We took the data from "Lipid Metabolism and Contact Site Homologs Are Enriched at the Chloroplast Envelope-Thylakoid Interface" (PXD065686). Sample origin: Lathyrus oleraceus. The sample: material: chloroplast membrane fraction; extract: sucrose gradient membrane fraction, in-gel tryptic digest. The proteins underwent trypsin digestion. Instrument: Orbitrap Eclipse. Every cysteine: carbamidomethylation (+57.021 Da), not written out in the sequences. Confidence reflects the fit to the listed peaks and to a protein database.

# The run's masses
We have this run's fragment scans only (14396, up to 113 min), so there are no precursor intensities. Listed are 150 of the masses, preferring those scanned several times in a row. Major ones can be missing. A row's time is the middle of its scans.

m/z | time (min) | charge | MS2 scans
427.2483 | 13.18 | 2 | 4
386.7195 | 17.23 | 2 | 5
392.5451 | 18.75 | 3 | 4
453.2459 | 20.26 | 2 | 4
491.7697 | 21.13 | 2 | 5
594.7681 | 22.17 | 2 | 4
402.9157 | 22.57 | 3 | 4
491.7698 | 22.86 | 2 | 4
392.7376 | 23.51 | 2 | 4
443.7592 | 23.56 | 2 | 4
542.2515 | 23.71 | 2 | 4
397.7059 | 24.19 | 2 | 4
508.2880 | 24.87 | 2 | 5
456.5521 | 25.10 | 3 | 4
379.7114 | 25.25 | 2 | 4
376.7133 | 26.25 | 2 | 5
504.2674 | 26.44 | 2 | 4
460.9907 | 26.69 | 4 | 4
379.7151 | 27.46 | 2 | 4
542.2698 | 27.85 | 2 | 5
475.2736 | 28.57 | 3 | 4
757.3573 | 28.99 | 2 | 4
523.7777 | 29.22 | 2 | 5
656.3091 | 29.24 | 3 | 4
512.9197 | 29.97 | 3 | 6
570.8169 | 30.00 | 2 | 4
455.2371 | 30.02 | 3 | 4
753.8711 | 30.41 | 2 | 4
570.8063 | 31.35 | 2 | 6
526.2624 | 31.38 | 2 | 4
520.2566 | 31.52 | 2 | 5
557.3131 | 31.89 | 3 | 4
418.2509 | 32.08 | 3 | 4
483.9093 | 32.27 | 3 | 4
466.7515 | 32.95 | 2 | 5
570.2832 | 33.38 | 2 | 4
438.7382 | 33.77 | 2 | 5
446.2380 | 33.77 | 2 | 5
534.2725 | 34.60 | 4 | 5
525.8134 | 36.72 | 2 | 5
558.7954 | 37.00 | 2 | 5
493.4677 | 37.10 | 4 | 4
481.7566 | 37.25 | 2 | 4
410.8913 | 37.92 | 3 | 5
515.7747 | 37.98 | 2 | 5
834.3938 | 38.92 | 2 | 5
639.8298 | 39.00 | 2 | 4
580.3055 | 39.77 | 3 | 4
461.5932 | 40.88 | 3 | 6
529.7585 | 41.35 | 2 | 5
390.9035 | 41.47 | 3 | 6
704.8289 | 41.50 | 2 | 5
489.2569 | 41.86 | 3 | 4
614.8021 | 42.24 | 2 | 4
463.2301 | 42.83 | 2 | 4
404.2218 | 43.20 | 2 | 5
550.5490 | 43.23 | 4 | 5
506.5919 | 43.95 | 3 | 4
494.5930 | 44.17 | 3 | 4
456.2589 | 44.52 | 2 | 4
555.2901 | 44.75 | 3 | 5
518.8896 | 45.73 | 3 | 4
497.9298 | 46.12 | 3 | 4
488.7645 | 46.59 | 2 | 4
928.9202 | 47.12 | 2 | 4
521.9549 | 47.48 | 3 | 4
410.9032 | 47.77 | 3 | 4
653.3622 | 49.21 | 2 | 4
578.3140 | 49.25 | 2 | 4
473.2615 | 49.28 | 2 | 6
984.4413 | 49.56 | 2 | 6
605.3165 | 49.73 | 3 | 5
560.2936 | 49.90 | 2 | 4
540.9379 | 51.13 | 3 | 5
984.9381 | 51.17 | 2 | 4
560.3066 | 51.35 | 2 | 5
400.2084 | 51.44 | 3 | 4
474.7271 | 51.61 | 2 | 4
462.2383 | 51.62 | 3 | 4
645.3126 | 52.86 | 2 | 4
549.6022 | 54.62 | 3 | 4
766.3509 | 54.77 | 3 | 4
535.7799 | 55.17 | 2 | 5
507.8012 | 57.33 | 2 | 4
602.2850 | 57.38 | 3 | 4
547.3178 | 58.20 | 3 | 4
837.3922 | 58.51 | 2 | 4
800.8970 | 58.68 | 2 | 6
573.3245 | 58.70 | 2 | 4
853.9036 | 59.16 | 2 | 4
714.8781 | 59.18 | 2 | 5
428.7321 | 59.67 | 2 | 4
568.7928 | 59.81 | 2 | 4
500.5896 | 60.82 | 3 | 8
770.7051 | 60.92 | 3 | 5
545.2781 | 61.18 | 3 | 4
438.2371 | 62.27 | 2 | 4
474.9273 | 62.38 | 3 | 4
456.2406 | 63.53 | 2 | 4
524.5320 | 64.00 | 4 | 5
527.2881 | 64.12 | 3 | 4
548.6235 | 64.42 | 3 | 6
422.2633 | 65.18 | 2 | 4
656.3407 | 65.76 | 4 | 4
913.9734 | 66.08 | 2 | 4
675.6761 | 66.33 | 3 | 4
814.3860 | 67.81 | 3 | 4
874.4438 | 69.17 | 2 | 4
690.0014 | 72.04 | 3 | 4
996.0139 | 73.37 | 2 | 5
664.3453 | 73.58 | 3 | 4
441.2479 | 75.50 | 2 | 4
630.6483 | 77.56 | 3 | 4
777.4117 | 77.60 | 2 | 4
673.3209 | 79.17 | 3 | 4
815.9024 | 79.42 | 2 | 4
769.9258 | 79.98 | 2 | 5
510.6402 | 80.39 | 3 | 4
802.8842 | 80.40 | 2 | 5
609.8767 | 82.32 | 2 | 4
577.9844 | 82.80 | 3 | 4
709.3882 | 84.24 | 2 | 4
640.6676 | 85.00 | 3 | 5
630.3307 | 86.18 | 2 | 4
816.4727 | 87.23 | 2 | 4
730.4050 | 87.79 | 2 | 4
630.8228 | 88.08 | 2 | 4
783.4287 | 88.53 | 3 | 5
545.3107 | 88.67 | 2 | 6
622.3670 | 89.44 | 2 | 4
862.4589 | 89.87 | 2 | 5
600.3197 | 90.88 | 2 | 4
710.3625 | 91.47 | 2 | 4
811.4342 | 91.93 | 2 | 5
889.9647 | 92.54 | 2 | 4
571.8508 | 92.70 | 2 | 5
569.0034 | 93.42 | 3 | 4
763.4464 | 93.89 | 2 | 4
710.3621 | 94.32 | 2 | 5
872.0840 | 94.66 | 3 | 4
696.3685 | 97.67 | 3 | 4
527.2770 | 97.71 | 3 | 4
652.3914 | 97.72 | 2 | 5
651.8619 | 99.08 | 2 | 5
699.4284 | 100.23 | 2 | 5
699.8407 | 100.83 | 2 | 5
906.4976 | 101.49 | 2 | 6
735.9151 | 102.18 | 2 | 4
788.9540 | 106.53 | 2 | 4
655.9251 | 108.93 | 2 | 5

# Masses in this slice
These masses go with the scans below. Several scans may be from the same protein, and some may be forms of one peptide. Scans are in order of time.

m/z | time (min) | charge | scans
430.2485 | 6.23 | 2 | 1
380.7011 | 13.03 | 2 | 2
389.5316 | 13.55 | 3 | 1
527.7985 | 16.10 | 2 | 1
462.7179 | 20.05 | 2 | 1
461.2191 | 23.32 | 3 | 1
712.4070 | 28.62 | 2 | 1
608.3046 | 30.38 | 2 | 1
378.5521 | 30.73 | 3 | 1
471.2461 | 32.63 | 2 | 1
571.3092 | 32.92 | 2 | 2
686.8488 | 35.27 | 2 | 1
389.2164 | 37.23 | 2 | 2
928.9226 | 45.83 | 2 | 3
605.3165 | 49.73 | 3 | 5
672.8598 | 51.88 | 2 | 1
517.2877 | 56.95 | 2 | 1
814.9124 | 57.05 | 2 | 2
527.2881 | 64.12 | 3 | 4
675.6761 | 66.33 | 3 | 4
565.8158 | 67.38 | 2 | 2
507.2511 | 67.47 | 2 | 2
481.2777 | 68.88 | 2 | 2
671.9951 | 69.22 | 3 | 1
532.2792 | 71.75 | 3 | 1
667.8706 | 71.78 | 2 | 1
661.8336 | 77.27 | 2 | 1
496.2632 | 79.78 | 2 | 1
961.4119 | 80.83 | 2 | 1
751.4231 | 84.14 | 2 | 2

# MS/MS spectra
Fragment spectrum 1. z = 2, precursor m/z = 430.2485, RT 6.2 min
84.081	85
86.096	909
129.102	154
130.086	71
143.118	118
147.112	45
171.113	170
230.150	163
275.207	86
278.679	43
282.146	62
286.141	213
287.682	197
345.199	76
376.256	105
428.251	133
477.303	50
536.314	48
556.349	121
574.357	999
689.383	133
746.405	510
Fragment matches: 147.11 [y_1 +K], 275.21 [y_2 +K], 376.26 [y_3 +T], 477.30 [y_4 +T], 574.36 [y_5 +P], 287.68 [y_5++], 689.38 [y_6 +D], 345.20 [y_6++], 746.41 [y_7 +G], 171.11 [b_2 +LG], 286.14 [b_3 +D], 129.10 [y_1-H2O], 130.09 [y_1-NH3], 230.15 [y_4-H2O++], 556.35 [y_5-H2O], 278.68 [y_5-H2O++], 143.12 [a_2], 428.25 [internal PTTK], 84.08 [imm. K-NH3], 86.10 [imm. L/I]
Peptide: LGDPTTKK
Conf.: almost certain
From: Photosystem II CP47 reaction center protein (psbB, D5MAL6)

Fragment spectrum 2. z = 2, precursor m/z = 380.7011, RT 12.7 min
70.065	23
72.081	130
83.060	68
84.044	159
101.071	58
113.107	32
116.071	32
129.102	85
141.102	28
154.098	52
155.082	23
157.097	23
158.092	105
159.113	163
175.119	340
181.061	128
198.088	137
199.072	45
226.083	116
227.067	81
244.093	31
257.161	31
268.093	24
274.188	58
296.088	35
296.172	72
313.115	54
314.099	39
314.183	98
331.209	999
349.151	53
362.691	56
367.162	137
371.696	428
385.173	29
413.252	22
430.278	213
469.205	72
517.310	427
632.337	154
Fragment matches: 175.12 [y_1 +R], 274.19 [y_2 +V], 331.21 [y_3 +G], 430.28 [y_4 +V], 517.31 [y_5 +S], 632.34 [y_6 +D], 244.09 [b_2 +QD], 158.09 [y_1-NH3], 257.16 [y_2-NH3], 314.18 [y_3-NH3], 413.25 [y_4-NH3], 226.08 [b_2-H2O], 227.07 [b_2-NH3], 313.12 [b_3-H2O], 314.10 [b_3-NH3], 469.21 [b_5-H2O], 101.07 [a_1], 371.70 [prec-H2O++], 129.10 [internal VG-CO], 157.10 [internal VG], 72.08 [imm. V], 84.04 [imm. Q-NH3]
Peptide: QDSVGVR
Conf.: almost certain
From: Outer envelope pore protein 21, chloroplastic (OEP21, Q9SM57)

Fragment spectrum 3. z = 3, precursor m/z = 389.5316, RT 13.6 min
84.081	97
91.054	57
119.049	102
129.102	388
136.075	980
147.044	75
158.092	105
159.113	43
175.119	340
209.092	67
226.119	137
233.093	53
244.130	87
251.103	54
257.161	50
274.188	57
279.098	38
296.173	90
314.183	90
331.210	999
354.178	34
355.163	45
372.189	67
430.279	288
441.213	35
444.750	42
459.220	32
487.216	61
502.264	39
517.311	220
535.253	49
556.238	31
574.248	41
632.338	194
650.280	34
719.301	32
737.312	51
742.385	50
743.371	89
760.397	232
Relative to scan 2, this peptide measures about 406.19 Da heavier. Recurring here: scan 2's y_1, y_2, y_3, y_4, y_5 and y_6. Moved by the same mass: scan 2's b_2 to 650.28 (b_5 here).
Fragment matches: 175.12 [y_1 +R], 274.19 [y_2 +V], 331.21 [y_3 +G], 430.28 [y_4 +V], 517.31 [y_5 +S], 632.34 [y_6 +D], 760.40 [y_7 +Q], 444.75 [y_8++ +K], 502.26 [y_9++ +D], 279.10 [b_2 +YD], 535.25 [b_4 +KQ], 650.28 [b_5 +D], 737.31 [b_6 +S], 158.09 [y_1-NH3], 257.16 [y_2-NH3], 314.18 [y_3-NH3], 742.39 [y_7-H2O], 743.37 [y_7-NH3], 372.19 [y_7-NH3++], 719.30 [b_6-H2O], 251.10 [a_2], 244.13 [internal DK], 459.22 [internal KQDS], 487.22 [internal DKQD], 84.08 [imm. K-NH3], 136.08 [imm. Y]
Peptide: YDKQDSVGVR
Conf.: almost certain
From: Outer envelope pore protein 21, chloroplastic (OEP21, Q9SM57)

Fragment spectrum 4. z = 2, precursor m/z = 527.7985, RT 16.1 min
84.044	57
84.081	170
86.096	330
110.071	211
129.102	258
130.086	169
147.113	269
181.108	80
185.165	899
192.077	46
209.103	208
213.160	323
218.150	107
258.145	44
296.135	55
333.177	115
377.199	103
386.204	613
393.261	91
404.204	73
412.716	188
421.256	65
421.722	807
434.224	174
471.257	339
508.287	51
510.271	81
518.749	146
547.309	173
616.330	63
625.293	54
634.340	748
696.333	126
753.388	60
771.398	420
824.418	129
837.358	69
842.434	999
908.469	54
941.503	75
Fragment matches: 147.11 [y_1 +K], 333.18 [y_3 +GE], 434.22 [y_4 +T], 547.31 [y_5 +L], 634.34 [y_6 +S], 771.40 [y_7 +H], 386.20 [y_7++], 842.43 [y_8 +A], 421.72 [y_8++], 941.50 [y_9 +V], 471.26 [y_9++], 213.16 [b_2 +LV], 421.26 [b_4 +AH], 508.29 [b_5 +S], 129.10 [y_1-H2O], 130.09 [y_1-NH3], 258.15 [y_2-H2O], 616.33 [y_6-H2O], 753.39 [y_7-H2O], 377.20 [y_7-H2O++], 824.42 [y_8-H2O], 412.72 [y_8-H2O++], 185.17 [a_2], 393.26 [a_4], 181.11 [internal AH-CO], 209.10 [internal AH], 296.14 [internal AHS], 84.04 [imm. E-H2O], 84.08 [imm. K-NH3], 86.10 [imm. L/I], 110.07 [imm. H]
Peptide: LVAHSLTGEK
Conf.: almost certain
From: Chromophore lyase CRL, chloroplastic (KIW84_051812, A0A9D4WL17)

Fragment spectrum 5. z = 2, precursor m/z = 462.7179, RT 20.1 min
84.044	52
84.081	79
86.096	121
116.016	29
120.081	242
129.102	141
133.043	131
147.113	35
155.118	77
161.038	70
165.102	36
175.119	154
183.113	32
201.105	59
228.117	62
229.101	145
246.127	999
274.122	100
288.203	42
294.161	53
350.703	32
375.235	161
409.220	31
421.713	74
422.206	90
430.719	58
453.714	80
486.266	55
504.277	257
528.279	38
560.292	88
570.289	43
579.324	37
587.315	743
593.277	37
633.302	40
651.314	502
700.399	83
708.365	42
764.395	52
Fragment matches: 175.12 [y_1 +R], 288.20 [y_2 +L], 375.24 [y_3 +S], 504.28 [y_4 +E], 651.31 [y_5 +M[Oxidation]], 764.40 [y_6 +I], 274.12 [b_2 +CI], 486.27 [y_4-H2O], 587.32 [y_5-CH4SO], 633.30 [y_5-H2O], 700.40 [y_6-CH4SO], 133.04 [a_1], 246.13 [a_2], 430.72 [prec-CH4SO++], 453.71 [prec-H2O++], 84.04 [imm. E-H2O], 86.10 [imm. L/I]
Peptide: CIM[Oxidation]ESLR
Conf.: almost certain
From: Uncharacterized protein (KIW84_062084, A0A9D5A360)

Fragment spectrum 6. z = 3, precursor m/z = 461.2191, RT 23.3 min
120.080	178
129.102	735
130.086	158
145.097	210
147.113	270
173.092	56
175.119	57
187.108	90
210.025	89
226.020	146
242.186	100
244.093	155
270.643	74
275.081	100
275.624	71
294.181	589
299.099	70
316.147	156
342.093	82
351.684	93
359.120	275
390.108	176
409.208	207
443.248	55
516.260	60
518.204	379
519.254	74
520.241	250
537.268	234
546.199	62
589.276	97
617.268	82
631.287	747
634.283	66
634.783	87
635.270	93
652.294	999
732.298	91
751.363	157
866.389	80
Fragment matches: 147.11 [y_1 +K], 294.18 [y_2 +F], 409.21 [y_3 +D], 537.27 [y_4 +Q], 652.29 [y_5 +D], 751.36 [y_6 +V], 866.39 [y_7 +D], 634.78 [y_11++], 242.19 [b_2 +IK], 516.26 [b_5 +GGC], 631.29 [b_6 +D], 316.15 [b_6++], 129.10 [y_1-H2O], 130.09 [y_1-NH3], 519.25 [y_4-H2O], 520.24 [y_4-NH3], 634.28 [y_5-H2O], 635.27 [y_5-NH3], 244.09 [internal DQ], 275.08 [internal GGC], 359.12 [internal DQD], 390.11 [internal GGCD], 120.08 [imm. F]
Peptide: IKGGCDVDQDFK
Conf.: almost certain
From: Outer envelope pore protein 21, chloroplastic (OEP21, Q9SM57)

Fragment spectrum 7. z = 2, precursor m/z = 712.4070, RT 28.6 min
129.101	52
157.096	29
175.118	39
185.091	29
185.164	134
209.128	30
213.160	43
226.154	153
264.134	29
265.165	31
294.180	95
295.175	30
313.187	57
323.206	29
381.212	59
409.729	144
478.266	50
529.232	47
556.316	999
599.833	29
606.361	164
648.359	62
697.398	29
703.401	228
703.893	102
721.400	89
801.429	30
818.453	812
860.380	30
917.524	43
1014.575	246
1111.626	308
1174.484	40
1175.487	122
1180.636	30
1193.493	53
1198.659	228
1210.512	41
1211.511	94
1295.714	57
Fragment matches: 175.12 [y_1 +R], 721.40 [y_7], 818.45 [y_8 +P], 409.73 [y_8++], 917.52 [y_9 +V], 1014.58 [y_10 +P], 1111.63 [y_11 +P], 556.32 [y_11++], 1198.66 [y_12 +S], 599.83 [y_12++], 1295.71 [y_13 +P], 648.36 [y_13++], 226.15 [b_2 +KP], 313.19 [b_3 +S], 606.36 [b_6 +PPV], 801.43 [y_8-NH3], 209.13 [b_2-NH3], 295.18 [b_3-H2O], 703.89 [prec-NH3++], 157.10 [internal PS-CO], 185.09 [internal PS], 294.18 [internal PPV], 381.21 [internal SPPV], 478.27 [internal PSPPV]
Peptide: KPSPPVPPPSPAPR
Conf.: almost certain
From: RRM domain-containing protein (KIW84_023984, A0A9D4YED9)

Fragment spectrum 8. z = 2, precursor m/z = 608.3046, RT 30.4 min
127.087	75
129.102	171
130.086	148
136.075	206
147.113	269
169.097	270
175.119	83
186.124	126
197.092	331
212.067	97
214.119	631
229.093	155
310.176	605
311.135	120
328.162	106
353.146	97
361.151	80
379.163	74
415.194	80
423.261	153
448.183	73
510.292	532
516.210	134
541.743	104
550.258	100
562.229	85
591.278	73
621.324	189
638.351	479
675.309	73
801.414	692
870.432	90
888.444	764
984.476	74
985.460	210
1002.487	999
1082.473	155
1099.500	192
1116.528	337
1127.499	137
Fragment matches: 147.11 [y_1 +K], 310.18 [y_2 +Y], 423.26 [y_3 +I], 510.29 [y_4 +S], 638.35 [y_5 +Q], 801.41 [y_6 +Y], 888.44 [y_7 +S], 1002.49 [y_8 +N], 1116.53 [y_9 +N], 214.12 [b_2 +VN], 328.16 [b_3 +N], 415.19 [b_4 +S], 129.10 [y_1-H2O], 130.09 [y_1-NH3], 621.32 [y_5-NH3], 870.43 [y_7-H2O], 984.48 [y_8-H2O], 985.46 [y_8-NH3], 1099.50 [y_9-NH3], 550.26 [y_9-NH3++], 197.09 [b_2-NH3], 311.14 [b_3-NH3], 186.12 [a_2], 229.09 [internal NN], 361.15 [internal SYQ-H2O], 379.16 [internal SYQ], 136.08 [imm. Y]
Peptide: VNNSYQSIYK
Conf.: almost certain
From: GrpE protein homolog (KIW84_032845, A0A9D4XVC0)

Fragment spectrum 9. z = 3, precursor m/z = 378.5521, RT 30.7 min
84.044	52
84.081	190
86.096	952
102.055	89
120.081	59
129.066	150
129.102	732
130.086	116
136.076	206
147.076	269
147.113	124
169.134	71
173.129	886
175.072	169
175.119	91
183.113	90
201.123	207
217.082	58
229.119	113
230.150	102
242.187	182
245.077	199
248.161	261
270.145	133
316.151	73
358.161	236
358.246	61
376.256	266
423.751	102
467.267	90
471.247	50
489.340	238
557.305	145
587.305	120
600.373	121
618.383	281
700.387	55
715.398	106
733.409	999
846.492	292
Fragment matches: 147.11 [y_1 +K], 248.16 [y_2 +T], 376.26 [y_3 +K], 489.34 [y_4 +L], 618.38 [y_5 +E], 733.41 [y_6 +D], 846.49 [y_7 +L], 423.75 [y_7++], 467.27 [y_8++ +S], 201.12 [b_2 +IS], 129.10 [y_1-H2O], 130.09 [y_1-NH3], 230.15 [y_2-H2O], 358.25 [y_3-H2O], 600.37 [y_5-H2O], 715.40 [y_6-H2O], 183.11 [b_2-H2O], 270.15 [b_3-H2O], 173.13 [a_2], 147.08 [internal SS-CO], 175.07 [internal SS], 217.08 [internal DE-CO], 229.12 [internal LD], 242.19 [internal LK], 245.08 [internal DE], 316.15 [internal SLD], 358.16 [internal LDE], 471.25 [internal LDEL], 84.04 [imm. E-H2O], 84.08 [imm. K-NH3], 86.10 [imm. L/I], 102.06 [imm. E]
Peptide: ISSLDELKTK
Conf.: almost certain
From: Structural constituent of ribosome (KIW84_055865, A0A9D4WYY3)

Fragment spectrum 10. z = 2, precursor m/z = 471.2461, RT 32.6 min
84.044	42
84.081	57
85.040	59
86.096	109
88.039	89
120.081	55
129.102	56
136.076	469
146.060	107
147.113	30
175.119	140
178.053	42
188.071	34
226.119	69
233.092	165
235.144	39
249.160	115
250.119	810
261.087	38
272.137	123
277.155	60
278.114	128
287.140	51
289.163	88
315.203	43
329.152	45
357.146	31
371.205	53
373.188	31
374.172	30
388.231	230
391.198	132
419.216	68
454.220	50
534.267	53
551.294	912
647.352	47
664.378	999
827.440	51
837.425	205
Fragment matches: 175.12 [y_1 +R], 289.16 [y_2 +N], 388.23 [y_3 +V], 551.29 [y_4 +Y], 664.38 [y_5 +L], 827.44 [y_6 +Y], 278.11 [b_2 +NY], 391.20 [b_3 +L], 272.14 [y_2-NH3], 371.21 [y_3-NH3], 534.27 [y_4-NH3], 647.35 [y_5-NH3], 261.09 [b_2-NH3], 373.19 [b_3-H2O], 374.17 [b_3-NH3], 250.12 [a_2], 249.16 [internal YL-CO], 277.16 [internal YL], 86.10 [imm. L/I], 136.08 [imm. Y]
Peptide: NYLYVNR
Conf.: almost certain
From: 7-hydroxymethyl chlorophyll a reductase, chloroplastic (KIW84_063495, A0A9D4W8Y7)

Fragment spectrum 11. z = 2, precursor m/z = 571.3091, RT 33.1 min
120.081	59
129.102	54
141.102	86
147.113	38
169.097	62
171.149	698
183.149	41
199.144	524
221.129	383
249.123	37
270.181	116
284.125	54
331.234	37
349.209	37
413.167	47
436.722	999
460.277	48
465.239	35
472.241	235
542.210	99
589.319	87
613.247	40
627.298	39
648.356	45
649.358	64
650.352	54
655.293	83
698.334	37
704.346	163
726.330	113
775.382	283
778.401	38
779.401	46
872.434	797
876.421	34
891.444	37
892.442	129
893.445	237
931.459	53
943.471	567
Fragment matches: no ion series assigned
Peptide: unidentified

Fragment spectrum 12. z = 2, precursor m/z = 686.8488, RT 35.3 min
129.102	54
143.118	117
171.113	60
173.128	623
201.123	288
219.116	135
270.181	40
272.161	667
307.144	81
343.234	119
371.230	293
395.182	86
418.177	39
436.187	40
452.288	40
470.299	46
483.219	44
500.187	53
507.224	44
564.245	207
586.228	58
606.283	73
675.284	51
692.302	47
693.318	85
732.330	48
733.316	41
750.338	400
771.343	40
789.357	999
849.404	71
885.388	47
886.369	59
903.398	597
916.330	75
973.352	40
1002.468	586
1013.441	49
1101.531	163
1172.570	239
Fragment matches: 307.14 [y_2 +CK], 436.19 [y_3 +E], 507.22 [y_4 +A], 564.25 [y_5 +G], 692.30 [y_6 +Q], 789.36 [y_7 +P], 395.18 [y_7++], 903.40 [y_8 +N], 1002.47 [y_9 +V], 1101.53 [y_10 +V], 1172.57 [y_11 +A], 201.12 [b_2 +SI], 272.16 [b_3 +A], 371.23 [b_4 +V], 470.30 [b_5 +V], 129.10 [y_1-H2O], 418.18 [y_3-H2O], 771.34 [y_7-H2O], 885.39 [y_8-H2O], 886.37 [y_8-NH3], 452.29 [b_5-H2O], 173.13 [a_2], 343.23 [a_4], 143.12 [internal AV-CO], 171.11 [internal AV], 270.18 [internal AVV], 483.22 [internal PQGAE]
Peptide: SIAVVNPQGAECK
Conf.: almost certain
From: Variant 3 (KIW84_023422, A0A9D5BB75)

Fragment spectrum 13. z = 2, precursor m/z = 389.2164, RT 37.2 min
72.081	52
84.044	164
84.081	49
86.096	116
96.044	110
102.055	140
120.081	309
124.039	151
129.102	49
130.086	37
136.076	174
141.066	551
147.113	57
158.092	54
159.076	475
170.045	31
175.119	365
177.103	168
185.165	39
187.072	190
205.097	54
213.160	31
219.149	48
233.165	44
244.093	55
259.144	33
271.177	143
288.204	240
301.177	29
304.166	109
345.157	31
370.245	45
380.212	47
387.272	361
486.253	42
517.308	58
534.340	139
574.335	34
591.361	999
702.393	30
Fragment matches: 175.12 [y_1 +R], 288.20 [y_2 +L], 387.27 [y_3 +V], 534.34 [y_4 +F], 591.36 [y_5 +G], 187.07 [b_2 +GE], 244.09 [b_3 +G], 158.09 [y_1-NH3], 271.18 [y_2-NH3], 370.25 [y_3-NH3], 574.34 [y_5-NH3], 702.39 [y_6-H2O], 159.08 [a_2], 380.21 [prec-H2O++], 177.10 [internal GF-CO], 185.17 [internal VL-CO], 205.10 [internal GF], 213.16 [internal VL], 304.17 [internal GFV], 72.08 [imm. V], 84.04 [imm. E-H2O], 86.10 [imm. L/I], 102.06 [imm. E], 120.08 [imm. F]
Peptide: GEGFVLR
Conf.: almost certain
From: DUF7895 domain-containing protein (KIW84_074641, A0A9D4VS05)

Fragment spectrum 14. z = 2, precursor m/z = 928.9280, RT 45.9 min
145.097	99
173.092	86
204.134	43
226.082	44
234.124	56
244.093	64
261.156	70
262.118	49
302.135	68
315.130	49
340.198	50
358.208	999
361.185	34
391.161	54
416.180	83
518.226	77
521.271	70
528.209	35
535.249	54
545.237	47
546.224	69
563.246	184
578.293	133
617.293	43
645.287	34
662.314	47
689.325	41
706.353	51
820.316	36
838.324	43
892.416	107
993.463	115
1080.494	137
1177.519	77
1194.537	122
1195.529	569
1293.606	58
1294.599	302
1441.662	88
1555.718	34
Fragment matches: no ion series assigned
Peptide: no peptide assigned

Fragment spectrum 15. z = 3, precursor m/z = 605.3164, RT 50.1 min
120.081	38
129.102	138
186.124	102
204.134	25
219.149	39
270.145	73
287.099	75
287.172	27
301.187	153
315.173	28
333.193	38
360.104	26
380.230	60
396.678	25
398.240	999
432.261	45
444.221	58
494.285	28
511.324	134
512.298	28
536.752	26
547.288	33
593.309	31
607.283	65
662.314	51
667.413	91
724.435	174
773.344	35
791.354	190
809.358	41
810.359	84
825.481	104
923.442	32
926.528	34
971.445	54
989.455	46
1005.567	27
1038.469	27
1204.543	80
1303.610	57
Fragment matches: 204.13 [y_2 +GK], 301.19 [y_3 +P], 398.24 [y_4 +P], 511.32 [y_5 +I], 667.41 [y_7 +GV], 724.44 [y_8 +G], 825.48 [y_9 +T], 926.53 [y_10 +T], 512.30 [y_11++ +P], 186.12 [b_2 +GK], 333.19 [b_3 +F], 432.26 [b_4 +V], 547.29 [b_5 +D], 662.31 [b_6 +D], 791.35 [b_7 +E], 989.46 [b_9 +PT], 1204.54 [b_12 +TGG], 1303.61 [b_13 +V], 129.10 [y_1-H2O], 380.23 [y_4-H2O], 1005.57 [y_11-H2O], 773.34 [b_7-H2O], 971.45 [b_9-H2O], 536.75 [b_10-H2O++], 360.10 [internal DDE], 120.08 [imm. F]
Peptide: GKFVDDEPTTGGVIPPGK
Conf.: almost certain
From: Photosystem II 22 kDa protein, chloroplastic (KIW84_052636, A0A0N7BU01)

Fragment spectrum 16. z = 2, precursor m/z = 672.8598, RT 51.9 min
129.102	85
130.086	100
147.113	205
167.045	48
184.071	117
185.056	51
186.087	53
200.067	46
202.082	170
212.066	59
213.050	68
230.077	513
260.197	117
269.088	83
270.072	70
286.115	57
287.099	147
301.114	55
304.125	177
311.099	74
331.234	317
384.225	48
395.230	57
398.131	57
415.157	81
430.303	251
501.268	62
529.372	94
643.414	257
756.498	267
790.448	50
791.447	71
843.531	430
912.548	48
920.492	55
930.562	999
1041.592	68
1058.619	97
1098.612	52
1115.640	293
Fragment matches: 147.11 [y_1 +K], 260.20 [y_2 +I], 331.23 [y_3 +A], 430.30 [y_4 +V], 529.37 [y_5 +V], 643.41 [y_6 +N], 756.50 [y_7 +L], 843.53 [y_8 +S], 930.56 [y_9 +S], 1058.62 [y_10 +Q], 1115.64 [y_11 +G], 230.08 [b_2 +ND], 287.10 [b_3 +G], 415.16 [b_4 +Q], 129.10 [y_1-H2O], 130.09 [y_1-NH3], 912.55 [y_9-H2O], 1041.59 [y_10-NH3], 1098.61 [y_11-NH3], 212.07 [b_2-H2O], 213.05 [b_2-NH3], 269.09 [b_3-H2O], 270.07 [b_3-NH3], 398.13 [b_4-NH3], 202.08 [a_2], 186.09 [internal GQ], 301.11 [internal DGQ], 384.23 [internal NVVA]
Peptide: NDGQSSLNVVAIK
Conf.: almost certain
From: Translocon-associated protein subunit alpha (KIW84_050079, A0A9D4WGH5)

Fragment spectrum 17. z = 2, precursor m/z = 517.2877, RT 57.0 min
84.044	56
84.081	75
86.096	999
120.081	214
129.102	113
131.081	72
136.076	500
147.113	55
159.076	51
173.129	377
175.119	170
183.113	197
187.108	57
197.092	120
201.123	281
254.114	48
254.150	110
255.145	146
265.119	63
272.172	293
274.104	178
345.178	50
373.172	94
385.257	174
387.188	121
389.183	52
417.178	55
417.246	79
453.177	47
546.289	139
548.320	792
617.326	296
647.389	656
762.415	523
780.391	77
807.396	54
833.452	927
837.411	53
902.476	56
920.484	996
Fragment matches: 175.12 [y_1 +R], 272.17 [y_2 +P], 385.26 [y_3 +I], 548.32 [y_4 +Y], 647.39 [y_5 +V], 833.45 [y_7 +AD], 920.48 [y_8 +S], 201.12 [b_2 +IS], 387.19 [b_4 +AD], 255.15 [y_2-NH3], 902.48 [y_8-H2O], 183.11 [b_2-H2O], 254.15 [b_3-H2O], 173.13 [a_2], 131.08 [internal SA-CO], 159.08 [internal SA], 274.10 [internal SAD], 373.17 [internal SADV], 86.10 [imm. L/I], 136.08 [imm. Y]
Peptide: ISADVYIPR
Conf.: almost certain
From: V-type proton ATPase catalytic subunit A (KIW84_076861, A0A9D4VYX9)

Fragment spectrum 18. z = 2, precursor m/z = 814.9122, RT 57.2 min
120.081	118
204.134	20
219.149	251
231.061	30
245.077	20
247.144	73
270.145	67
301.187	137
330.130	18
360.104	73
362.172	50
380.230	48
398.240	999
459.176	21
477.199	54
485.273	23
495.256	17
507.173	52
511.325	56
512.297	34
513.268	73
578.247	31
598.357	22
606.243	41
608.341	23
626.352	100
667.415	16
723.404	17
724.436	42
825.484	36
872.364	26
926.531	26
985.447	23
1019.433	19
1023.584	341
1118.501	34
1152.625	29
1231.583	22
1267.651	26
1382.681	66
Relative to scan 15, the neutral mass is about 185.12 Da lighter. Shared peaks include that scan's y_3, y_4, y_5, y_7, y_8, y_9, y_10 and y_11++. Moved by the same mass: scan 15's b_4 to 247.14 (b_2 here), b_5 to 362.17 (b_3 here), b_6 to 477.20 (b_4 here), b_7 to 606.24 (b_5 here), b_12 to 1019.43 (b_10 here).
Fragment matches: 204.13 [y_2 +GK], 301.19 [y_3 +P], 398.24 [y_4 +P], 511.33 [y_5 +I], 667.42 [y_7 +GV], 724.44 [y_8 +G], 825.48 [y_9 +T], 926.53 [y_10 +T], 1023.58 [y_11 +P], 512.30 [y_11++], 1152.63 [y_12 +E], 1267.65 [y_13 +D], 1382.68 [y_14 +D], 247.14 [b_2 +FV], 362.17 [b_3 +D], 477.20 [b_4 +D], 606.24 [b_5 +E], 1019.43 [b_10], 1118.50 [b_11 +V], 1231.58 [b_12 +I], 380.23 [y_4-H2O], 219.15 [a_2], 578.25 [a_5], 231.06 [internal DD], 245.08 [internal DE], 330.13 [internal VDD], 360.10 [internal DDE], 459.18 [internal VDDE], 513.27 [internal PTTGGV], 120.08 [imm. F]
Peptide: FVDDEPTTGGVIPPGK
Conf.: almost certain
From: Photosystem II 22 kDa protein, chloroplastic (KIW84_052636, A0A0N7BU01)

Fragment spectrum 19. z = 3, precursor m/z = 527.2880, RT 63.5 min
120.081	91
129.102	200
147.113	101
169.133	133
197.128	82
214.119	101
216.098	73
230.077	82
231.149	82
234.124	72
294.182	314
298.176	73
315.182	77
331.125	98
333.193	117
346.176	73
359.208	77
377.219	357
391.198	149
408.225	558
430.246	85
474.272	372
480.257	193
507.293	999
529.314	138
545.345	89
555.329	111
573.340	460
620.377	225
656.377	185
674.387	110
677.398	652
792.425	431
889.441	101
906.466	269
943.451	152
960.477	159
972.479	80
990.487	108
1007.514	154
Fragment matches: 147.11 [y_1 +K], 294.18 [y_2 +F], 408.23 [y_3 +N], 507.29 [y_4 +V], 620.38 [y_5 +L], 677.40 [y_6 +G], 792.43 [y_7 +D], 906.47 [y_8 +N], 1007.51 [y_9 +T], 377.22 [b_3 +KTF], 474.27 [b_4 +P], 573.34 [b_5 +V], 674.39 [b_6 +T], 960.48 [b_9 +NDG], 129.10 [y_1-H2O], 391.20 [y_3-NH3], 889.44 [y_8-NH3], 990.49 [y_9-NH3], 359.21 [b_3-H2O], 555.33 [b_5-H2O], 656.38 [b_6-H2O], 943.45 [b_9-NH3], 545.35 [a_5], 169.13 [internal PV-CO], 197.13 [internal PV], 214.12 [internal VN], 216.10 [internal TN], 230.08 [internal ND], 298.18 [internal PVT], 331.13 [internal TND], 346.18 [internal TFP], 120.08 [imm. F]
Peptide: KTFPVTNDGLVNFK
Conf.: almost certain
From: Outer envelope pore protein 21, chloroplastic (OEP21, Q9SM57)

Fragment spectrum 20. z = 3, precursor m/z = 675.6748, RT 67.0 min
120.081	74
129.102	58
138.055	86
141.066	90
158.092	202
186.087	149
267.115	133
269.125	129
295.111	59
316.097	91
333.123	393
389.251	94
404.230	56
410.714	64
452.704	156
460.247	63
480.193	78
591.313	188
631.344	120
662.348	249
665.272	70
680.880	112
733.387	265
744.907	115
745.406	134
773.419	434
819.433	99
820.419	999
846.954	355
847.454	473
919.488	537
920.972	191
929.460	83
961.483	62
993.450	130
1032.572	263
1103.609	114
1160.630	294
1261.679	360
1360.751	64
Fragment matches: 745.41 [y_6], 1160.63 [y_10], 662.35 [y_11++ +Y], 820.42 [y_13++ +RC], 129.10 [y_1-H2O], 141.07 [b_2-H2O]
Peptide: SANLRCYTKEGIEQDLK
Conf.: about even
Runners-up: NAM[Oxidation]FGGAVTGALVSAASNNKK via the M+1 peak (less likely)
From: DUF7745 domain-containing protein (KIW84_012552, A0A9D5BHW2), if the peptide is right

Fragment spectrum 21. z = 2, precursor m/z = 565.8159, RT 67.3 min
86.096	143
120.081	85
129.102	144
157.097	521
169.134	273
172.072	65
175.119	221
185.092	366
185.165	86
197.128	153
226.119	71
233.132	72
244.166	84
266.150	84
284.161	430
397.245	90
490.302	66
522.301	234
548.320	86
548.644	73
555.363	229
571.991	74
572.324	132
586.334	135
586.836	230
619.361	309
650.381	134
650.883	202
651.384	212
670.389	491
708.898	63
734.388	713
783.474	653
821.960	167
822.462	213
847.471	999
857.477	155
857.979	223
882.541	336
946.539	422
Fragment matches: 175.12 [y_1 +R], 548.32 [y_4 +M[Oxidation]LL], 619.36 [y_5 +A], 734.39 [y_6 +D], 847.47 [y_7 +L], 946.54 [y_8 +V], 522.30 [y_9++ +P], 185.09 [b_2 +SP], 284.16 [b_3 +V], 397.25 [b_4 +L], 555.36 [y_5-CH4SO], 670.39 [y_6-CH4SO], 783.47 [y_7-CH4SO], 882.54 [y_8-CH4SO], 490.30 [y_9-CH4SO++], 266.15 [b_3-H2O], 157.10 [a_2], 169.13 [internal PV-CO], 197.13 [internal PV], 86.10 [imm. L/I]
Peptide: SPVLDAM[Oxidation]LLR
Conf.: almost certain
From: prolycopene isomerase (KIW84_062501, A0A9D4W8L5)

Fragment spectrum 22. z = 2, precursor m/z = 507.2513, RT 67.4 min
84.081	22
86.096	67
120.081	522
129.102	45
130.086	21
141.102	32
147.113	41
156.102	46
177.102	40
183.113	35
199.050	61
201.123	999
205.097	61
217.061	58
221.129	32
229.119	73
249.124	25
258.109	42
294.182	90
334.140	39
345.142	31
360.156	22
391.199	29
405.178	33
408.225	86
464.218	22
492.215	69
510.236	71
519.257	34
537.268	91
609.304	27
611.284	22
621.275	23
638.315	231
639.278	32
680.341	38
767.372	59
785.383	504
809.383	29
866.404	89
Fragment matches: 147.11 [y_1 +K], 294.18 [y_2 +F], 408.23 [y_3 +N], 537.27 [y_4 +E], 638.32 [y_5 +T], 785.38 [y_6 +F], 229.12 [b_2 +DI], 129.10 [y_1-H2O], 130.09 [y_1-NH3], 391.20 [y_3-NH3], 519.26 [y_4-H2O], 767.37 [y_6-H2O], 201.12 [a_2], 221.13 [internal FT-CO], 249.12 [internal FT], 345.14 [internal TEN], 84.08 [imm. K-NH3], 86.10 [imm. L/I], 120.08 [imm. F]
Peptide: DIFTENFK
Conf.: almost certain
From: RRM domain-containing protein (KIW84_023984, A0A9D4YED9)

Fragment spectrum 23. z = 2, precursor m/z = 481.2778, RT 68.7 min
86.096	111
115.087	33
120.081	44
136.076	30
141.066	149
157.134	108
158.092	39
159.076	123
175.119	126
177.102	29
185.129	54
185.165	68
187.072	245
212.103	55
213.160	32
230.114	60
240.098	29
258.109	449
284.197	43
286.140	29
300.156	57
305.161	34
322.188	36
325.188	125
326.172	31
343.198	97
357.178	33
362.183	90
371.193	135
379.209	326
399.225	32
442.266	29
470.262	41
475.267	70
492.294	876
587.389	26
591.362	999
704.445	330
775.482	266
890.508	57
Fragment matches: 175.12 [y_1 +R], 322.19 [y_2 +F], 379.21 [y_3 +G], 492.29 [y_4 +I], 591.36 [y_5 +V], 704.45 [y_6 +L], 775.48 [y_7 +A], 890.51 [y_8 +D], 187.07 [b_2 +AD], 258.11 [b_3 +A], 371.19 [b_4 +L], 470.26 [b_5 +V], 158.09 [y_1-NH3], 305.16 [y_2-NH3], 362.18 [y_3-NH3], 475.27 [y_4-NH3], 240.10 [b_3-H2O], 159.08 [a_2], 230.11 [a_3], 343.20 [a_4], 442.27 [a_5], 157.13 [internal AL-CO], 185.13 [internal AL], 185.17 [internal LV-CO], 213.16 [internal LV], 284.20 [internal ALV], 300.16 [internal DAL], 399.23 [internal DALV], 86.10 [imm. L/I], 120.08 [imm. F]
Peptide: ADALVIGFR
Conf.: almost certain
From: Rieske domain-containing protein (KIW84_071846, A0A9D4VJC8)

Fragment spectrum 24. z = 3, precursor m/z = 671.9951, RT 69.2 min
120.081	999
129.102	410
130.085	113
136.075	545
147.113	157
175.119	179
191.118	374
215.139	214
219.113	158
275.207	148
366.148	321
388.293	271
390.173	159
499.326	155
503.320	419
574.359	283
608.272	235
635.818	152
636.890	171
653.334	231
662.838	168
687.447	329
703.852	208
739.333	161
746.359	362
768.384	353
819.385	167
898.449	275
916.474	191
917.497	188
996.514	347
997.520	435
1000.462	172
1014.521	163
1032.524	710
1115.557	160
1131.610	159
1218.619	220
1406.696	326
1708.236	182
Fragment matches: no ion series assigned
Peptide: unknown

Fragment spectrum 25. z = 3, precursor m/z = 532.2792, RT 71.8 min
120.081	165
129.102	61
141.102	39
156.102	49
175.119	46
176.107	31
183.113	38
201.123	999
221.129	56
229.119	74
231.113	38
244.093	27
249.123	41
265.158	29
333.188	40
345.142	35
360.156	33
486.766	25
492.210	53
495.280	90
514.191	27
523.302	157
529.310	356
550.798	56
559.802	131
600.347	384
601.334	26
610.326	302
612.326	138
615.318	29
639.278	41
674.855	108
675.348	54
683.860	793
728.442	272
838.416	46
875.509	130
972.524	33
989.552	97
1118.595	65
Against scan 22, the neutral mass is about 581.33 Da heavier. Shared peaks include scan 22's b_2. Moved by the same mass: that scan's y_1 to 728.44 (y_7 here), y_2 to 875.51 (y_8 here), y_3 to 989.55 (y_9 here), y_4 to 1118.60 (y_10 here).
Fragment matches: 175.12 [y_1 +R], 333.19 [y_3 +SA], 529.31 [y_5 +PV], 265.16 [y_5++], 600.35 [y_6 +A], 728.44 [y_7 +K], 875.51 [y_8 +F], 989.55 [y_9 +N], 495.28 [y_9++], 1118.60 [y_10 +E], 559.80 [y_10++], 610.33 [y_11++ +T], 683.86 [y_12++ +F], 229.12 [b_2 +DI], 972.52 [y_9-NH3], 486.77 [y_9-NH3++], 550.80 [y_10-H2O++], 674.86 [y_12-H2O++], 201.12 [a_2], 221.13 [internal FT-CO], 231.11 [internal FT-H2O], 244.09 [internal EN], 249.12 [internal FT], 345.14 [internal TEN], 492.21 [internal FTEN], 120.08 [imm. F]
Peptide: DIFTENFKAPVSAR
Conf.: almost certain
From: RRM domain-containing protein (KIW84_023984, A0A9D4YED9)

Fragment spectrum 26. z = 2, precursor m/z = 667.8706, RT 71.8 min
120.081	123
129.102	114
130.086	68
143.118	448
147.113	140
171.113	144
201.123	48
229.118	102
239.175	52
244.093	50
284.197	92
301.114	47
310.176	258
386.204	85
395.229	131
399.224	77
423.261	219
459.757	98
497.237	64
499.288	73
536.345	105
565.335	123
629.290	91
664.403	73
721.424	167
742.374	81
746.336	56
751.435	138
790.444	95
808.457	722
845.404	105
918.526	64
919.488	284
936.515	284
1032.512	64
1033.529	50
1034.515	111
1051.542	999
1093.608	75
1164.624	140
Fragment matches: 147.11 [y_1 +K], 310.18 [y_2 +Y], 423.26 [y_3 +L], 536.35 [y_4 +I], 664.40 [y_5 +Q], 751.44 [y_6 +S], 808.46 [y_7 +G], 936.52 [y_8 +Q], 1051.54 [y_9 +D], 1164.62 [y_10 +I], 171.11 [b_2 +GL], 284.20 [b_3 +I], 399.22 [b_4 +D], 129.10 [y_1-H2O], 130.09 [y_1-NH3], 790.44 [y_7-H2O], 919.49 [y_8-NH3], 459.76 [y_8-H2O++], 1033.53 [y_9-H2O], 1034.52 [y_9-NH3], 143.12 [a_2], 201.12 [internal ID-CO], 229.12 [internal ID], 244.09 [internal DQ], 301.11 [internal DQG], 386.20 [internal GSQI]
Peptide: GLIDQGSQILYK
Conf.: almost certain
From: prolycopene isomerase (KIW84_062501, A0A9D4W8L5)

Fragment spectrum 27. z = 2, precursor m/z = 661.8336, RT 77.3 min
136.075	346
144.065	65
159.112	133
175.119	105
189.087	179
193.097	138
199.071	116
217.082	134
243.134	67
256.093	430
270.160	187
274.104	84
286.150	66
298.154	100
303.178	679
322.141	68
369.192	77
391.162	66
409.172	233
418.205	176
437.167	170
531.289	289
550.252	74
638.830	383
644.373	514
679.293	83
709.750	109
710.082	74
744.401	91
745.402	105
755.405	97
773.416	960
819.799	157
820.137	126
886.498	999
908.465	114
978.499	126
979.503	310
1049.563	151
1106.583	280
Fragment matches: 175.12 [y_1 +R], 303.18 [y_2 +Q], 418.21 [y_3 +D], 531.29 [y_4 +I], 644.37 [y_5 +I], 773.42 [y_6 +E], 886.50 [y_7 +L], 1049.56 [y_8 +Y], 1106.58 [y_9 +G], 217.08 [b_2 +DT], 274.10 [b_3 +G], 437.17 [b_4 +Y], 550.25 [b_5 +L], 679.29 [b_6 +E], 286.15 [y_2-NH3], 755.41 [y_6-H2O], 199.07 [b_2-H2O], 256.09 [b_3-H2O], 189.09 [a_2], 409.17 [a_4], 243.13 [internal LE], 322.14 [internal TGY], 136.08 [imm. Y]
Peptide: DTGYLEIIDQR
Conf.: almost certain
From: PRA1 family protein (KIW84_056754, A0A9D5ALK2)

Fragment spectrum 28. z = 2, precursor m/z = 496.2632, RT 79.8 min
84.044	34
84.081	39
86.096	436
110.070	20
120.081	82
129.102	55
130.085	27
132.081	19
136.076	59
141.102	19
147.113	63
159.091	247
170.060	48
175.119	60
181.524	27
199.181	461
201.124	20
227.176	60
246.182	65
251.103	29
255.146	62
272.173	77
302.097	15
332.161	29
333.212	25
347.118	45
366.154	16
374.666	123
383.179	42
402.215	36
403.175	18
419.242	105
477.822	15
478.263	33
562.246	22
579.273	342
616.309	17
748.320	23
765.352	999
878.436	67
Fragment matches: 175.12 [y_1 +R], 272.17 [y_2 +P], 419.24 [y_3 +F], 579.27 [y_4 +C], 765.35 [y_5 +W], 383.18 [y_5++], 878.44 [y_6 +I], 227.18 [b_2 +LI], 255.15 [y_2-NH3], 402.22 [y_3-NH3], 562.25 [y_4-NH3], 748.32 [y_5-NH3], 374.67 [y_5-NH3++], 199.18 [a_2], 347.12 [internal WC], 86.10 [imm. L/I], 120.08 [imm. F], 159.09 [imm. W]
Peptide: LIWCFPR
Conf.: almost certain
From: Rieske domain-containing protein (KIW84_071846, A0A9D4VJC8)

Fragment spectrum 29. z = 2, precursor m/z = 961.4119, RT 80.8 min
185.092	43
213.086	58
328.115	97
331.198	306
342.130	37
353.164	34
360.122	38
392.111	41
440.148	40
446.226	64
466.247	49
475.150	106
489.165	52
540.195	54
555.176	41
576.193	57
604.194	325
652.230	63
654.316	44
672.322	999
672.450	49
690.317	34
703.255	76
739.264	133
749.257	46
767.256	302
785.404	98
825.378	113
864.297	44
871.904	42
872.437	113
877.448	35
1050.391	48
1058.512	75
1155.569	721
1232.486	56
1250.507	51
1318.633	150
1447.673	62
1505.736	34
Fragment matches: 331.20 [y_3 +PSK], 446.23 [y_4 +D], 672.32 [y_6 +PE], 785.40 [y_7 +I], 872.44 [y_8 +S], 1058.51 [y_9 +W], 1155.57 [y_10 +P], 1318.63 [y_11 +Y], 1447.67 [y_12 +E], 213.09 [b_2 +DP], 328.12 [b_3 +D], 475.15 [b_4 +M[Oxidation]], 604.19 [b_5 +E], 767.26 [b_6 +Y], 1050.39 [b_8 +PW], 1250.51 [b_10 +SI], 654.32 [y_6-H2O], 540.20 [b_5-CH4SO], 703.26 [b_6-CH4SO], 1232.49 [b_10-H2O], 185.09 [a_2], 576.19 [a_5], 739.26 [a_6], 342.13 [internal PED], 360.12 [internal PDM[Oxidation]], 392.11 [internal DM[Oxidation]E], 440.15 [internal M[Oxidation]EY], 489.17 [internal PDM[Oxidation]E], 555.18 [internal DM[Oxidation]EY], 652.23 [internal PDM[Oxidation]EY]
Peptide: DPDM[Oxidation]EYPWSIPEDPSK
Conf.: almost certain
From: NAD(P)H-quinone oxidoreductase subunit L, chloroplastic (KIW84_072068, A0A9D4ZTW4)

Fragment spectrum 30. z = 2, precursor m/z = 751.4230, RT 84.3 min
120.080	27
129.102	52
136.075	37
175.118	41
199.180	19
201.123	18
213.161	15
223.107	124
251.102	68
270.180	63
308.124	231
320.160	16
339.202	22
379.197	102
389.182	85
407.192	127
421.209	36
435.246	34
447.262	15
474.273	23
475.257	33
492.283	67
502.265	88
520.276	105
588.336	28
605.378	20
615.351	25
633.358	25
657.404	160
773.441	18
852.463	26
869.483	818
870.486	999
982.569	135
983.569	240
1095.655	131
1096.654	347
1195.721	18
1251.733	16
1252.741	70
Fragment matches: 175.12 [y_1 +R], 657.40 [y_6], 869.48 [y_8 +PD], 435.25 [y_8++], 982.57 [y_9 +I], 1095.66 [y_10 +L], 1251.73 [y_12 +GV], 251.10 [b_2 +SY], 308.12 [b_3 +G], 407.19 [b_4 +V], 520.28 [b_5 +L], 633.36 [b_6 +I], 852.46 [y_8-NH3], 389.18 [b_4-H2O], 502.27 [b_5-H2O], 615.35 [b_6-H2O], 223.11 [a_2], 379.20 [a_4], 492.28 [a_5], 213.16 [internal VL], 270.18 [internal GVL], 320.16 [internal YGV], 136.08 [imm. Y]
Peptide: SYGVLIPDQGIALR
Conf.: almost certain
From: thioredoxin-dependent peroxiredoxin (KIW84_031243, A0A9D4XUG1)

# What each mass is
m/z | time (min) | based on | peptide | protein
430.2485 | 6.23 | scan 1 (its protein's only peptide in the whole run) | LGDPTTKK | psbB (rests on one peptide)
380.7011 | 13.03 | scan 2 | QDSVGVR | OEP21
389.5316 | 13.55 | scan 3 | YDKQDSVGVR | OEP21
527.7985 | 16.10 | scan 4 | LVAHSLTGEK | Chromophore lyase CRL, chloroplastic (A0A9D4WL17)
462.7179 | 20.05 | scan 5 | CIM[Oxidation]ESLR | Uncharacterized protein (A0A9D5A360)
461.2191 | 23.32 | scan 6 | IKGGCDVDQDFK | OEP21
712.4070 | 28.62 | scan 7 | KPSPPVPPPSPAPR | RRM domain-containing protein (A0A9D4YED9)
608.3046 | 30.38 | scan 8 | VNNSYQSIYK | GrpE protein homolog (A0A9D4XVC0)
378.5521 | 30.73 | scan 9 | ISSLDELKTK | Structural constituent of ribosome (A0A9D4WYY3)
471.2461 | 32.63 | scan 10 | NYLYVNR | 7-hydroxymethyl chlorophyll a reductase, chloroplastic (A0A9D4W8Y7)
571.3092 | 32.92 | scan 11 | unlabelled | -
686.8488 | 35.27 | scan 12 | SIAVVNPQGAECK | Variant 3 (A0A9D5BB75)
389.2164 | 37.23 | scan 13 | GEGFVLR | DUF7895 domain-containing protein (A0A9D4VS05)
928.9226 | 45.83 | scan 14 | unlabelled | -
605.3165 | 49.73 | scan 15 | GKFVDDEPTTGGVIPPGK | Photosystem II 22 kDa protein, chloroplastic (A0A0N7BU01)
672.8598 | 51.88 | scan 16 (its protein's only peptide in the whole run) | NDGQSSLNVVAIK | Translocon-associated protein subunit alpha (A0A9D4WGH5) (rests on one peptide)
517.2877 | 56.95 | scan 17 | ISADVYIPR | V-type proton ATPase catalytic subunit A (A0A9D4VYX9)
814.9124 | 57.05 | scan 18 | FVDDEPTTGGVIPPGK | Photosystem II 22 kDa protein, chloroplastic (A0A0N7BU01)
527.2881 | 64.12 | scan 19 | KTFPVTNDGLVNFK | OEP21
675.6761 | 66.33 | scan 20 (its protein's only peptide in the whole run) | SANLRCYTKEGIEQDLK (only a guess) | DUF7745 domain-containing protein (A0A9D5BHW2), if the peptide is right (rests on one peptide)
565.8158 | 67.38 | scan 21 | SPVLDAM[Oxidation]LLR | prolycopene isomerase (A0A9D4W8L5)
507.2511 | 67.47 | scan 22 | DIFTENFK | RRM domain-containing protein (A0A9D4YED9)
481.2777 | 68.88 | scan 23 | ADALVIGFR | Rieske domain-containing protein (A0A9D4VJC8)
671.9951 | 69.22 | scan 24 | unlabelled | -
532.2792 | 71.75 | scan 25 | DIFTENFKAPVSAR | RRM domain-containing protein (A0A9D4YED9)
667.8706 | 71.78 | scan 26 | GLIDQGSQILYK | prolycopene isomerase (A0A9D4W8L5)
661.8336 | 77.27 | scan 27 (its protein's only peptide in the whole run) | DTGYLEIIDQR | PRA1 family protein (A0A9D5ALK2) (rests on one peptide)
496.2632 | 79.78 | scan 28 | LIWCFPR | Rieske domain-containing protein (A0A9D4VJC8)
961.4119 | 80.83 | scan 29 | DPDM[Oxidation]EYPWSIPEDPSK | NAD(P)H-quinone oxidoreductase subunit L, chloroplastic (A0A9D4ZTW4)
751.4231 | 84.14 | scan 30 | SYGVLIPDQGIALR | thioredoxin-dependent peroxiredoxin (A0A9D4XUG1)

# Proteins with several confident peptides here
- Scans 2, 3, 6 and 19: 4 peptides of Outer envelope pore protein 21, chloroplastic (OEP21, Q9SM57). These scans cover residues 67-76 and 91-116 of its 177 residues.
- Scans 7, 22 and 25: 3 peptides of RRM domain-containing protein (KIW84_023984, A0A9D4YED9). These scans cover residues 167-180 and 202-215 of its 305 residues.
- Scans 15 and 18: 2 peptides of Photosystem II 22 kDa protein, chloroplastic (KIW84_052636, A0A0N7BU01). These scans cover residues 161-178 of its 270 residues.
- Scans 21 and 26: 2 peptides of prolycopene isomerase (KIW84_062501, A0A9D4W8L5). These scans cover residues 347-358 and 609-618 of its 627 residues.
- Scans 23 and 28: 2 peptides of Rieske domain-containing protein (KIW84_071846, A0A9D4VJC8). These scans cover residues 348-354 and 409-417 of its 534 residues.